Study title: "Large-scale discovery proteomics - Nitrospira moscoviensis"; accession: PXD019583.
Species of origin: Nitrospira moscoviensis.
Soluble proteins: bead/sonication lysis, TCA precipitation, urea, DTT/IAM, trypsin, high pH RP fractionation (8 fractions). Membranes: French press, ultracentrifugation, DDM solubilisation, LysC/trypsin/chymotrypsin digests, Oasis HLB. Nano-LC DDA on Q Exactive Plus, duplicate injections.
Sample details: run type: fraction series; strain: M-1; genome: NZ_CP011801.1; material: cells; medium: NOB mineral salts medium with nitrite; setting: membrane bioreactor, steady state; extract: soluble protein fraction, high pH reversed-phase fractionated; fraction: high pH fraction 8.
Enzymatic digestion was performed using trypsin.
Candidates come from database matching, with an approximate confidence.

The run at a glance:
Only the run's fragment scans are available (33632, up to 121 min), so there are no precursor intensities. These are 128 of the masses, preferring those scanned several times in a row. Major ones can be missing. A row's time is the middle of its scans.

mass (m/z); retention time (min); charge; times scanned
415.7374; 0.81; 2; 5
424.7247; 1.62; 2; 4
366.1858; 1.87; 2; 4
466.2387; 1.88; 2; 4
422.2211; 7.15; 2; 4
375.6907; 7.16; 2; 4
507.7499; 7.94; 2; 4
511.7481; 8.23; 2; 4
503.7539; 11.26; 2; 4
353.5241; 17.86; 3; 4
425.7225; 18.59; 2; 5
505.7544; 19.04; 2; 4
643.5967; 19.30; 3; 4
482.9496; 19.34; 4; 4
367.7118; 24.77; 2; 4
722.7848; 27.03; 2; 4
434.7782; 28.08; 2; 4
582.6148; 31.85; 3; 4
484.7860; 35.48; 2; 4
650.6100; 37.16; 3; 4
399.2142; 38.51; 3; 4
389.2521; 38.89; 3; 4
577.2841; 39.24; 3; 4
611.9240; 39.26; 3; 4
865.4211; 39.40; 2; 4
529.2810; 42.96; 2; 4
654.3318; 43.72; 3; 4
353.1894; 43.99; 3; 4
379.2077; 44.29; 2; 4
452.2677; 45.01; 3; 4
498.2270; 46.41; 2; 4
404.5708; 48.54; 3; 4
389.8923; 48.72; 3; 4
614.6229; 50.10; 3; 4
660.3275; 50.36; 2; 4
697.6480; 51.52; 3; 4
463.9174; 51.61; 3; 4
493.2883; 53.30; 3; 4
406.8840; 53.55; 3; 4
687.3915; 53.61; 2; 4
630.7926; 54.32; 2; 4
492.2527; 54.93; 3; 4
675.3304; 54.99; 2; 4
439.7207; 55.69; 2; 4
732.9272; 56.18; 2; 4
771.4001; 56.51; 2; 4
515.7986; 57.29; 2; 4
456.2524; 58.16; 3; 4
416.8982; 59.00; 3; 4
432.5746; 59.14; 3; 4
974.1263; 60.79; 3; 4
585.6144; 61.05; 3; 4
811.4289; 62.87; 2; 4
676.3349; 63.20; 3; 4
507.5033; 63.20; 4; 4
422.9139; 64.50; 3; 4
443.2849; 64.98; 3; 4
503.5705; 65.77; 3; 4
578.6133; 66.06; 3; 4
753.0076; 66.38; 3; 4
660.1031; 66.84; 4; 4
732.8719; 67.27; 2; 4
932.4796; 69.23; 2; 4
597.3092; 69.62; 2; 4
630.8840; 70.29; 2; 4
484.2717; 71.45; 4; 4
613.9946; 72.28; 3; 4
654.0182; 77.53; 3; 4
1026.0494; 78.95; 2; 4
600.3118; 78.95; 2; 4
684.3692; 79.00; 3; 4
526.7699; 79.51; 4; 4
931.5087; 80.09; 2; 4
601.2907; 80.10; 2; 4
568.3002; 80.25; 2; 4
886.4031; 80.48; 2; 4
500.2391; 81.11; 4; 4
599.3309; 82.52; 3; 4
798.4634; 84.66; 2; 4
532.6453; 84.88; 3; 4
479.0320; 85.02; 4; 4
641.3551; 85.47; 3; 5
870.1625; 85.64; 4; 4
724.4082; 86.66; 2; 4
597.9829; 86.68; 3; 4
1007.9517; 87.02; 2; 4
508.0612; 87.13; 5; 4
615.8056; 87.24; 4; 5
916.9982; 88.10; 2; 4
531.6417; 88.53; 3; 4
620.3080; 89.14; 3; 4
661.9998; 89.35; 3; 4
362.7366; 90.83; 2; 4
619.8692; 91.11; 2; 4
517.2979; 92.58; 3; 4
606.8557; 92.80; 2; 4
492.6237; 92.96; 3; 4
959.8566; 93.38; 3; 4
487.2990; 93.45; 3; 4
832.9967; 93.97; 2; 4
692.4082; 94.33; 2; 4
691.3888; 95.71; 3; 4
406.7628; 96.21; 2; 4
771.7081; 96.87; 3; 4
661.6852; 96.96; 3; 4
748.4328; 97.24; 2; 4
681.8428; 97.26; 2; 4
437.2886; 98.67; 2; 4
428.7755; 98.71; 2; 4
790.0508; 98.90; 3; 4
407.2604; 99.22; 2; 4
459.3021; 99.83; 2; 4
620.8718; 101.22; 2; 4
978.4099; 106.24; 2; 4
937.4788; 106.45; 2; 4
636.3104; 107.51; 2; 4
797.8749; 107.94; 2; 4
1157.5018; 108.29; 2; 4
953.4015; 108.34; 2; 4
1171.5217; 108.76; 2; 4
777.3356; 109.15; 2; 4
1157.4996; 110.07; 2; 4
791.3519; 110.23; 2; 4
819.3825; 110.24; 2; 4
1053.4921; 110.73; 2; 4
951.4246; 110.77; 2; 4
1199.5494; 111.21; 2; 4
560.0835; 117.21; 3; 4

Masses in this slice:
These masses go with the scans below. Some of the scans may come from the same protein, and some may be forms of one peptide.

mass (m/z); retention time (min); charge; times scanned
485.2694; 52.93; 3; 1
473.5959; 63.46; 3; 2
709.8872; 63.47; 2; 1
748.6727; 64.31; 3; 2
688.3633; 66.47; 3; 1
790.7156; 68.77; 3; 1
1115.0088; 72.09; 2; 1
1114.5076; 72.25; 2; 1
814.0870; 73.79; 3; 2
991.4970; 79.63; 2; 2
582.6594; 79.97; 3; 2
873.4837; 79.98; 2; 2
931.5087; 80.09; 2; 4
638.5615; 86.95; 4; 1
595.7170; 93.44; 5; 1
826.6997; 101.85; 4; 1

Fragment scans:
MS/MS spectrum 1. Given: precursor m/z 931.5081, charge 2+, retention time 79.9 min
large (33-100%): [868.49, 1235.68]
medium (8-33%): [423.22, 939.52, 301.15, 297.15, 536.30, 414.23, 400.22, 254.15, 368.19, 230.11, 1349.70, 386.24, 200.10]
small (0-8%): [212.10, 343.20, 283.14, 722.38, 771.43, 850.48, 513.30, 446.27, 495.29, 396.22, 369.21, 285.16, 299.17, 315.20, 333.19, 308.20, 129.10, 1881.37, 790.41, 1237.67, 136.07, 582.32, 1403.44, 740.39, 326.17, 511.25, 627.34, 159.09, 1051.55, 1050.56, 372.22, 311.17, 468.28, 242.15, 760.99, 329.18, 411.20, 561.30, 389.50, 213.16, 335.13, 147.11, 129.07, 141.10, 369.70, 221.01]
Hits: {"LTGAAVNPAQAPPLDLWK": 0.99}
Source protein: Uncharacterized protein (NITMOv2_2530, A0A0K2GDC5)
Matched peaks:
147.11 y1+ +K
333.19 y2+ +W
446.27 y3+ +L
561.30 y4+ +D
771.43 y6+ +PL
868.49 y7+ +P
939.52 y8+ +A
1235.68 y11+ +PAQ
1349.70 y12+ +N
343.20 b4+
414.23 b5+ +A
513.30 b6+ +V
627.34 b7+ +N
129.10 y1-H2O+
850.48 y7-H2O+
1050.56 y9-NH3+
254.15 b3-H2O+
396.22 b5-H2O+
495.29 b6-H2O+
315.20 a4+
386.24 a5+
129.07 internal GA
200.10 internal AQ
212.10 internal NP
230.11 internal TGA
242.15 internal AAV
283.14 internal NPA
285.16 internal AVN
297.15 internal PAQ
299.17 internal GAAV
301.15 internal TGAA
308.20 internal PPL
311.17 internal VNP
326.17 internal PLD
368.19 internal PAQA
411.20 internal NPAQ
423.22 internal PPLD
536.30 internal PPLDL
722.38 internal PPLDLW
159.09 imm(W)

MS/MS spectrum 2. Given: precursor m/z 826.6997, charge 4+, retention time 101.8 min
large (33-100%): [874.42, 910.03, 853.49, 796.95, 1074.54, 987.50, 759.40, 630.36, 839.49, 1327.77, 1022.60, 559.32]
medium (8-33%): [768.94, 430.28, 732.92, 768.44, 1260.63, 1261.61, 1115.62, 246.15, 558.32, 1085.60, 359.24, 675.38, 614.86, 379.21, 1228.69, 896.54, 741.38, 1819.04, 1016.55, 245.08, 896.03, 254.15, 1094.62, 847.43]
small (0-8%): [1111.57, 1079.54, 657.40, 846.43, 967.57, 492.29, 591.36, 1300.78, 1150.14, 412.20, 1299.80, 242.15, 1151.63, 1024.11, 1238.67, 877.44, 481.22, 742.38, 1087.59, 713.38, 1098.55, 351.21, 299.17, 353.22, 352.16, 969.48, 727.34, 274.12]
Hits: {"LLYREPPFVLVHAGLLPQWSLDEAEALAR": 0.99}
Source protein: bis(5'-nucleosyl)-tetraphosphatase (symmetrical) (apaH, A0A0K2G916)
Matched peaks:
246.15 y2+ +AR
359.24 y3+ +L
430.28 y4+ +A
559.32 y5+ +E
630.36 y6+ +A
759.40 y7+ +E
874.42 y8+ +D
987.50 y9+ +L
1074.54 y10+ +S
1260.63 y11+ +W
675.38 b5+
1016.55 b8+ +PPF
1115.62 b9+ +V
558.32 b9++
1228.69 b10+ +L
614.86 b10++
1327.77 b11+ +V
732.92 b12++ +H
768.44 b13++ +A
796.95 b14++ +G
853.49 b15++ +L
910.03 b16++ +L
1022.60 b18++ +PQ
741.38 y7-H2O+
742.38 y7-NH3+
1150.14 b20-H2O++
242.15 internal AGL
245.08 internal DE
274.12 internal WS
379.21 internal HAGL
412.20 internal PQW
727.34 internal PQWSLD
768.94 b13++ isotope

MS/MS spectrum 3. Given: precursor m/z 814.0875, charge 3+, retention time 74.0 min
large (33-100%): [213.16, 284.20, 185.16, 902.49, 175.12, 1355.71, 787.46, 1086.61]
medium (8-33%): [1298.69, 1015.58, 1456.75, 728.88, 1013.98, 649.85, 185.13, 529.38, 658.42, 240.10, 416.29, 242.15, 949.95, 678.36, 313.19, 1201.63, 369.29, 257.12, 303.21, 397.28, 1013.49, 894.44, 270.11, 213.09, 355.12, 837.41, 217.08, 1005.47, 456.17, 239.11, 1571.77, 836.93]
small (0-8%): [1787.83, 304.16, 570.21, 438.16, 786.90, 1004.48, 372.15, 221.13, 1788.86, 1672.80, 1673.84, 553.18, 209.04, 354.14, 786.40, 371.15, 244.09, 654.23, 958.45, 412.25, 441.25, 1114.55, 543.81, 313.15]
Hits: {"LVAIQQDTDTGPDALDEELLKR": 0.99}
Source protein: Uncharacterized protein (NITMOv2_2530, A0A0K2GDC5)
Matched peaks:
175.12 y1+ +R
303.21 y2+ +K
416.29 y3+ +L
529.38 y4+ +L
658.42 y5+ +E
787.46 y6+ +E
902.49 y7+ +D
1015.58 y8+ +L
1086.61 y9+ +A
543.81 y9++
1201.63 y10+ +D
1298.69 y11+ +P
649.85 y11++
1355.71 y12+ +G
678.36 y12++
1456.75 y13+ +T
728.88 y13++
1571.77 y14+ +D
786.40 y14++
836.93 y15++ +T
894.44 y16++ +D
958.45 y17++ +Q
1114.55 y20++ +AIQ
213.16 b2+ +LV
284.20 b3+ +A
397.28 b4+ +I
949.95 y17-NH3++
1013.49 y18-H2O++
1013.98 y18-NH3++
185.16 a2+
369.29 a4+
185.13 internal AI
213.09 internal PD
217.08 internal DT
242.15 internal IQ
244.09 internal QD
257.12 internal QQ
270.11 internal GPD
313.19 internal AIQ
371.15 internal DTGP
372.15 internal QQD
412.25 internal VAIQ
441.25 internal AIQQ
786.90 y14++ isotope

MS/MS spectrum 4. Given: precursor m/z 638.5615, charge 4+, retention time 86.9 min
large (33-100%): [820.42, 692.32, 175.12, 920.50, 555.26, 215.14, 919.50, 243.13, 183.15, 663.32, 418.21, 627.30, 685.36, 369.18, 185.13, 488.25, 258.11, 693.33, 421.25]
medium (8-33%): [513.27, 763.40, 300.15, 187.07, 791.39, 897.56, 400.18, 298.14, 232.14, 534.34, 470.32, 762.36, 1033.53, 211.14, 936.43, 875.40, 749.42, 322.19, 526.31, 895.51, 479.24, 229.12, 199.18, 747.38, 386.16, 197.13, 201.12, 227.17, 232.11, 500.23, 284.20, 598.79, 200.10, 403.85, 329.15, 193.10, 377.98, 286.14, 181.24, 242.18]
Hits: {"LADAAAPAEAFAQAGYELVHHGEGR": 0.99}
Source protein: Exodeoxyribonuclease III Xth (NITMOv2_1379, A0A0K2GA03)
Matched peaks:
175.12 y1+ +R
232.14 y2+ +G
418.21 y4+ +GE
555.26 y5+ +H
692.32 y6+ +H
791.39 y7+ +V
1033.53 y9+ +EL
598.79 y10++ +Y
627.30 y11++ +G
762.36 y14++ +AQA
185.13 b2+ +LA
300.15 b3+ +D
513.27 b6+ +AAA
258.11 internal ADA
298.14 internal PAE
329.15 internal ADAA
369.18 internal APAE

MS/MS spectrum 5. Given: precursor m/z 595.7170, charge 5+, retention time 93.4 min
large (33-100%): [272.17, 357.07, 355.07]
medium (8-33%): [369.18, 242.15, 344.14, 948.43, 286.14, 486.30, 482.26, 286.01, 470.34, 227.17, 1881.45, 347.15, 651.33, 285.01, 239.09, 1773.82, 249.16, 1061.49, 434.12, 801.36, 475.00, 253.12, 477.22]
Hits: {"LLLIQHLDVTHDEILFMVSDRPDPR isolated at M+2": 0.55, "something else": 0.45}
Source protein: Uncharacterized protein (NITMOv2_2530, A0A0K2GDC5), if the peptide is right
Matched peaks:
272.17 y2+ +PR
227.17 b2+ +LL

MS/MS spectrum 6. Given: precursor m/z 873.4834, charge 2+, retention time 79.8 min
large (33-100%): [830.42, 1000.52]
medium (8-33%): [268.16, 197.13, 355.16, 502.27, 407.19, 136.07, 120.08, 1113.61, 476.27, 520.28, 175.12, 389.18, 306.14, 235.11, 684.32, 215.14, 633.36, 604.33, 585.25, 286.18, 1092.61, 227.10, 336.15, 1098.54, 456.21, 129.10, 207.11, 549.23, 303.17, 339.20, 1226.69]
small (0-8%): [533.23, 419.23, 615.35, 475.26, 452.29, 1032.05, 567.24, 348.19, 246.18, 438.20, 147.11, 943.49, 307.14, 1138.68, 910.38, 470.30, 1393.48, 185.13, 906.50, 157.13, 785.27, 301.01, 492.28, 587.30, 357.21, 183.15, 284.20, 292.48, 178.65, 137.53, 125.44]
Hits: {"LTAYALIGIPEQTEVK": 0.99}
Source protein: Uncharacterized protein (NITMOv2_2530, A0A0K2GDC5)
Matched peaks:
147.11 y1+ +K
246.18 y2+ +V
476.27 y4+ +TE
604.33 y5+ +Q
830.42 y7+ +PE
943.49 y8+ +I
1000.52 y9+ +G
1113.61 y10+ +I
1226.69 y11+ +L
215.14 b2+ +LT
286.18 b3+ +A
520.28 b5+ +YA
633.36 b6+ +L
129.10 y1-H2O+
357.21 y3-H2O+
587.30 y5-NH3+
197.13 b2-H2O+
268.16 b3-H2O+
502.27 b5-H2O+
615.35 b6-H2O+
492.28 a5+
157.13 internal AL-CO
185.13 internal AL
207.11 internal AY-CO
227.10 internal PE
235.11 internal AY
284.20 internal LIG
306.14 internal AYA
336.15 internal TAY
348.19 internal YAL
355.16 internal PEQ
407.19 internal TAYA
419.23 internal AYAL
456.21 internal PEQT
585.25 internal PEQTE
684.32 internal PEQTEV
136.07 imm(Y)

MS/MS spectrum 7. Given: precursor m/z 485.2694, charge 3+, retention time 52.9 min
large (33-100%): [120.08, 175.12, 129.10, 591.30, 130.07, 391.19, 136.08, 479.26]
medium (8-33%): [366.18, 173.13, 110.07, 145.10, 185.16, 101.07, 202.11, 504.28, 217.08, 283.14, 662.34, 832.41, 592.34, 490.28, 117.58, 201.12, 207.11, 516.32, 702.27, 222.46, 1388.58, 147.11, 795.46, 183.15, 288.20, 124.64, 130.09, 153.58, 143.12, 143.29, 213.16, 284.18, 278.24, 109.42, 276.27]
Hits: {"IDHLLVTASLTDR": 0.99}
Source protein: Exodeoxyribonuclease III Xth (NITMOv2_1379, A0A0K2GA03)
Matched peaks:
175.12 y1+ +R
391.19 y3+ +TD
504.28 y4+ +L
591.30 y5+ +S
662.34 y6+ +A
366.18 b3+ +IDH
479.26 b4+ +L
592.34 b5+ +L
201.12 a2+
110.07 imm(H)

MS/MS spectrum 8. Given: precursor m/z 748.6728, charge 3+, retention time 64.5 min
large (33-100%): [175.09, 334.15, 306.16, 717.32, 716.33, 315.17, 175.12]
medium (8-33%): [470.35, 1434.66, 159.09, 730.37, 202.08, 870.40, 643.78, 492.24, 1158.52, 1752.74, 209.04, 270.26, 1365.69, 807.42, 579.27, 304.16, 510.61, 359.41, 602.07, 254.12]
Hits: {"FWNSLVFGASSNAM[Oxidation]HSESTR": 0.90}
Source protein: Uncharacterized protein (NITMOv2_2530, A0A0K2GDC5)
Matched peaks:
175.12 y1+ +R
492.24 y4+ +EST
579.27 y5+ +S
716.33 y6+ +H
334.15 b2+ +FW
870.40 y8-CH4SO+
306.16 a2+
304.16 internal VFG
315.17 internal NSL
159.09 imm(W)

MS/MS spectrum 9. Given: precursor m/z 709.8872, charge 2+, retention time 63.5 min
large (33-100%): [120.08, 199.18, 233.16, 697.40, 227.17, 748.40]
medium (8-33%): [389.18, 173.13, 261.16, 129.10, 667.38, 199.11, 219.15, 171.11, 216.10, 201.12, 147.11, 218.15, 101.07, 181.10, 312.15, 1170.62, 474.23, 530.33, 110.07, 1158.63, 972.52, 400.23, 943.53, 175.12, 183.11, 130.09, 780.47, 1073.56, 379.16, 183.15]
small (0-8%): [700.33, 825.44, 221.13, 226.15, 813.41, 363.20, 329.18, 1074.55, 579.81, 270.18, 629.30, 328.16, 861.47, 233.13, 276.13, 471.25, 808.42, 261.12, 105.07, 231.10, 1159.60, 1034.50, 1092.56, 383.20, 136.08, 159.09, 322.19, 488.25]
Hits: {"FLSQYLHALQAK": 0.99}
Source protein: Uncharacterized protein (NITMOv2_2530, A0A0K2GDC5)
Matched peaks:
147.11 y1+ +K
218.15 y2+ +A
530.33 y5+ +ALQ
667.38 y6+ +H
780.47 y7+ +L
943.53 y8+ +Y
1158.63 y10+ +SQ
579.81 y10++
261.16 b2+ +FL
1073.56 b9+
129.10 y1-H2O+
130.09 y1-NH3+
201.12 y2-NH3+
329.18 y3-NH3+
233.16 a2+
322.19 internal LHA
379.16 internal SQY
101.07 imm(Q)
110.07 imm(H)
120.08 imm(F)
136.08 imm(Y)
Probably mixed in: FVPTFQPSLPQR/2 at m/z 708.88, with y1+ 175.12, y3+ 400.23, y6+ 697.40, y8+ 972.52, y10+ 1170.62

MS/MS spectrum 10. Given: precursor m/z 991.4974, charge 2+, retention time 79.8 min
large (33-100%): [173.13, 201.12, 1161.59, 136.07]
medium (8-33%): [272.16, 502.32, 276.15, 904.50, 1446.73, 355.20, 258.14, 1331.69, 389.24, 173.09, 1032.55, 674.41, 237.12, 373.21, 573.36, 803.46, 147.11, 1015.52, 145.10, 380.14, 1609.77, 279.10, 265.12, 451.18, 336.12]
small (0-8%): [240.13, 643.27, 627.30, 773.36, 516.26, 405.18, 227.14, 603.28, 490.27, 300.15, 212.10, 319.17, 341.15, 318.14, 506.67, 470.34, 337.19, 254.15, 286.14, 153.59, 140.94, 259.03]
Hits: {"SIATYDGLEQTETALIEK": 0.99}
Source protein: Uncharacterized protein (NITMOv2_2530, A0A0K2GDC5)
Matched peaks:
147.11 y1+ +K
276.15 y2+ +E
389.24 y3+ +I
502.32 y4+ +L
573.36 y5+ +A
674.41 y6+ +T
803.46 y7+ +E
904.50 y8+ +T
1032.55 y9+ +Q
1161.59 y10+ +E
1331.69 y12+ +GL
1446.73 y13+ +D
1609.77 y14+ +Y
201.12 b2+ +SI
272.16 b3+ +A
373.21 b4+ +T
258.14 y2-H2O+
1015.52 y9-NH3+
254.15 b3-H2O+
355.20 b4-H2O+
173.13 a2+
145.10 internal AT-CO
173.09 internal AT
237.12 internal TY-CO
265.12 internal TY
279.10 internal YD
286.14 internal DGL
300.15 internal GLE
336.12 internal YDG
380.14 internal TYD
451.18 internal ATYD
136.07 imm(Y)

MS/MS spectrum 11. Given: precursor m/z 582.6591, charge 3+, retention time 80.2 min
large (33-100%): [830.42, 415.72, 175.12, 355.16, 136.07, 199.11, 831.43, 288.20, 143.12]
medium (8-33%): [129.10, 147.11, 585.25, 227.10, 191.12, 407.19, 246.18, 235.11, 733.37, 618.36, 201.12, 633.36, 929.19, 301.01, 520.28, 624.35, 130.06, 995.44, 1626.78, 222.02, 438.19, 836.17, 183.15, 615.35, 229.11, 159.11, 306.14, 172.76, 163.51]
The same neutral mass as scan 6, in a different charge state and at about the same time. The peaks in common include scan 6's b5+, b6+, y1+, y2+ and y7+.
Hits: {"LTAYALIGIPEQTEVK": 0.90}
Source protein: Uncharacterized protein (NITMOv2_2530, A0A0K2GDC5)
Matched peaks:
147.11 y1+ +K
246.18 y2+ +V
733.37 y6+
830.42 y7+ +P
415.72 y7++
520.28 b5+
633.36 b6+ +L
129.10 y1-H2O+
615.35 b6-H2O+
306.14 internal AYA
355.16 internal PEQ
407.19 internal TAYA
585.25 internal PEQTE
136.07 imm(Y)

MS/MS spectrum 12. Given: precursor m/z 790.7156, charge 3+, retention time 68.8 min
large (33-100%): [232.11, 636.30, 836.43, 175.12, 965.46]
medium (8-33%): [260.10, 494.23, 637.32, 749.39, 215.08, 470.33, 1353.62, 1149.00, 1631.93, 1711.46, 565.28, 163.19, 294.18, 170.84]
Hits: {"C[Carbamidomethyl]VSGTKPITTMTQESIAAMTSR": 0.90}
Source protein: Uncharacterized protein (NITMOv2_2530, A0A0K2GDC5)
Matched peaks:
175.12 y1+ +R
494.23 y4+ +MTS
565.28 y5+ +A
636.30 y6+ +A
749.39 y7+ +I
836.43 y8+ +S
965.46 y9+ +E
260.10 b2+ +C[Carbamidomethyl]V
232.11 a2+

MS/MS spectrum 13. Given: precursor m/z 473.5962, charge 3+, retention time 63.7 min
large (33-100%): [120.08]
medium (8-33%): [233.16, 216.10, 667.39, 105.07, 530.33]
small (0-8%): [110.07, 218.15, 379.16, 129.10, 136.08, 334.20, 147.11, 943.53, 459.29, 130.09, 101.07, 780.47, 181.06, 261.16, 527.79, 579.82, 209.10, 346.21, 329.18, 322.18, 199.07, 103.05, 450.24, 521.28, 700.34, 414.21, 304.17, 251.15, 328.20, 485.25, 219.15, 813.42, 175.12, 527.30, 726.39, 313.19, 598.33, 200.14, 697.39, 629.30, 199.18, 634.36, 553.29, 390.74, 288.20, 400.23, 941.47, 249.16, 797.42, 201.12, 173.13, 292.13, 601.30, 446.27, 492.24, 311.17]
Same neutral mass as scan 9, at another charge and at about the same time. Recurring here: that scan's b2+, y1+, y2+, y5+, y6+, y7+, y8+ and y10++.
Hits: {"FLSQYLHALQAK": 0.99}
Source protein: Uncharacterized protein (NITMOv2_2530, A0A0K2GDC5)
Matched peaks:
147.11 y1+ +K
218.15 y2+ +A
346.21 y3+ +Q
459.29 y4+ +L
530.33 y5+ +A
667.39 y6+ +H
334.20 y6++
780.47 y7+ +L
390.74 y7++
943.53 y8+ +Y
579.82 y10++ +SQ
261.16 b2+ +FL
129.10 y1-H2O+
130.09 y1-NH3+
200.14 y2-H2O+
201.12 y2-NH3+
328.20 y3-H2O+
329.18 y3-NH3+
527.79 y9-NH3++
233.16 a2+
209.10 internal HA
216.10 internal SQ
251.15 internal LH
292.13 internal QY
313.19 internal ALQ
322.18 internal LHA
379.16 internal SQY
414.21 internal YLH
450.24 internal HALQ
485.25 internal YLHA
492.24 internal LSQY
101.07 imm(Q)
110.07 imm(H)
120.08 imm(F)
136.08 imm(Y)

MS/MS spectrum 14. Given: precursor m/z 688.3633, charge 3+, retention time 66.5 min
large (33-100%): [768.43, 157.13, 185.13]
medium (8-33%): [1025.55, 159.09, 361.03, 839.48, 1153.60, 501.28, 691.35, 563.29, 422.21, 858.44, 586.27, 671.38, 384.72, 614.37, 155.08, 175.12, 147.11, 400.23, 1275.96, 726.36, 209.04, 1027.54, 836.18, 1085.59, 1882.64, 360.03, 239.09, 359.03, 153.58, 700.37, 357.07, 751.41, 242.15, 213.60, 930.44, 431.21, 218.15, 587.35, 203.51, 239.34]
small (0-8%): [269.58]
Hits: {"ALYPSQHLQWAPGLTGPAR": 0.99}
Source protein: bis(5'-nucleosyl)-tetraphosphatase (symmetrical) (apaH, A0A0K2G916)
Matched peaks:
175.12 y1+ +R
400.23 y4+ +GPA
501.28 y5+ +T
614.37 y6+ +L
671.38 y7+ +G
768.43 y8+ +P
384.72 y8++
839.48 y9+ +A
1025.55 y10+ +W
1153.60 y11+ +Q
858.44 y16++
185.13 b2+ +AL
751.41 y8-NH3+
157.13 a2+
155.08 internal PG
242.15 internal LQ
563.29 internal PSQHL
691.35 internal PSQHLQ
159.09 imm(W)

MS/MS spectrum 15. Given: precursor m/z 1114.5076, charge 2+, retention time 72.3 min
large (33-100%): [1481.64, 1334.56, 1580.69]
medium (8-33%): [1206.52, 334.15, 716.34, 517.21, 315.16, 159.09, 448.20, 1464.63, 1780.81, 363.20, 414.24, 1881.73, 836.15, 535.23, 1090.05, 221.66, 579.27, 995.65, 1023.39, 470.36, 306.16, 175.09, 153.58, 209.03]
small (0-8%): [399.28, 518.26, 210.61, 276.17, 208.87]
Relative to scan 8, the neutral mass is about 16.00 Da lighter. The peaks in common include scan 8's b2+, y5+ and y6+.
Hits: {"FWNSLVFGASSNAMHSESTR": 0.99}
Source protein: Uncharacterized protein (NITMOv2_2530, A0A0K2GDC5)
Matched peaks:
276.17 y2+ +TR
363.20 y3+ +S
579.27 y5+ +SE
716.34 y6+ +H
1206.52 y11+
1334.56 y13+ +GA
1481.64 y14+ +F
1580.69 y15+ +V
1780.81 y17+ +SL
334.15 b2+ +FW
448.20 b3+ +N
535.23 b4+ +S
1464.63 y14-NH3+
517.21 b4-H2O+
306.16 a2+
315.16 internal NSL
159.09 imm(W)

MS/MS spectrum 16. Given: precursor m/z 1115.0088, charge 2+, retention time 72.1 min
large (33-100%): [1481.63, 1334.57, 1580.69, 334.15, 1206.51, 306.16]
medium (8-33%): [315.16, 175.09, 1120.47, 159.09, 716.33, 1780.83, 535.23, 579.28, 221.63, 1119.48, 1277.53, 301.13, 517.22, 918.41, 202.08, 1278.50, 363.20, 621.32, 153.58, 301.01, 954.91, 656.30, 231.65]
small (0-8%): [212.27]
Hits: {"FWNSLVFGASSNAMHSESTR isolated at M+1": 0.99}
Source protein: Uncharacterized protein (NITMOv2_2530, A0A0K2GDC5)
Matched peaks:
363.20 y3+ +STR
579.28 y5+ +SE
716.33 y6+ +H
918.41 y8+ +AM
1119.48 y10+ +SN
1206.51 y11+ +S
1277.53 y12+ +A
1334.57 y13+ +G
1481.63 y14+ +F
1580.69 y15+ +V
1780.83 y17+ +SL
334.15 b2+ +FW
535.23 b4+ +NS
517.22 b4-H2O+
306.16 a2+
202.08 internal NS
301.13 internal WN
315.16 internal NSL
159.09 imm(W)
1120.47 y10+ isotope

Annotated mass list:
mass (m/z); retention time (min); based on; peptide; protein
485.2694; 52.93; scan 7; IDHLLVTASLTDR; Exodeoxyribonuclease III Xth (A0A0K2GA03)
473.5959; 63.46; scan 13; FLSQYLHALQAK; Uncharacterized protein (A0A0K2GDC5)
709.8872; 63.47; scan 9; FLSQYLHALQAK; Uncharacterized protein (A0A0K2GDC5)
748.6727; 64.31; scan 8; FWNSLVFGASSNAM[Oxidation]HSESTR; Uncharacterized protein (A0A0K2GDC5)
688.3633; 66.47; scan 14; ALYPSQHLQWAPGLTGPAR; apaH
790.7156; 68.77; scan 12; C[Carbamidomethyl]VSGTKPITTMTQESIAAMTSR; Uncharacterized protein (A0A0K2GDC5)
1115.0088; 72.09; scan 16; FWNSLVFGASSNAMHSESTR isolated at M+1; Uncharacterized protein (A0A0K2GDC5)
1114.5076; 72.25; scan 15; FWNSLVFGASSNAMHSESTR; Uncharacterized protein (A0A0K2GDC5)
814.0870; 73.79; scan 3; LVAIQQDTDTGPDALDEELLKR; Uncharacterized protein (A0A0K2GDC5)
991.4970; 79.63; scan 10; SIATYDGLEQTETALIEK; Uncharacterized protein (A0A0K2GDC5)
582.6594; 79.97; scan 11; LTAYALIGIPEQTEVK; Uncharacterized protein (A0A0K2GDC5)
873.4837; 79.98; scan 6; LTAYALIGIPEQTEVK; Uncharacterized protein (A0A0K2GDC5)
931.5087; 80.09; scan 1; LTGAAVNPAQAPPLDLWK; Uncharacterized protein (A0A0K2GDC5)
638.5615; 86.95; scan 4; LADAAAPAEAFAQAGYELVHHGEGR; Exodeoxyribonuclease III Xth (A0A0K2GA03)
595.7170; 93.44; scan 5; LLLIQHLDVTHDEILFMVSDRPDPR isolated at M+2 (uncertain); Uncharacterized protein (A0A0K2GDC5), if the peptide is right
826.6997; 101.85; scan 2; LLYREPPFVLVHAGLLPQWSLDEAEALAR; apaH

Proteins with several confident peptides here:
- Scans 1, 3, 6, 8, 9, 10, 11, 12, 13, 15 and 16: 7 peptides of Uncharacterized protein (NITMOv2_2530, A0A0K2GDC5). These scans cover residues 57-78, 222-251, 265-318 and 326-347 of its 394 residues. Scan 5 may belong here too.
- Scans 2 and 14: 2 peptides of bis(5'-nucleosyl)-tetraphosphatase (symmetrical) (apaH, A0A0K2G916). These scans cover residues 107-135 and 152-170 of its 269 residues.
- Scans 4 and 7: 2 peptides of Exodeoxyribonuclease III Xth (NITMOv2_1379, A0A0K2GA03). These scans cover residues 37-61 and 228-240 of its 291 residues.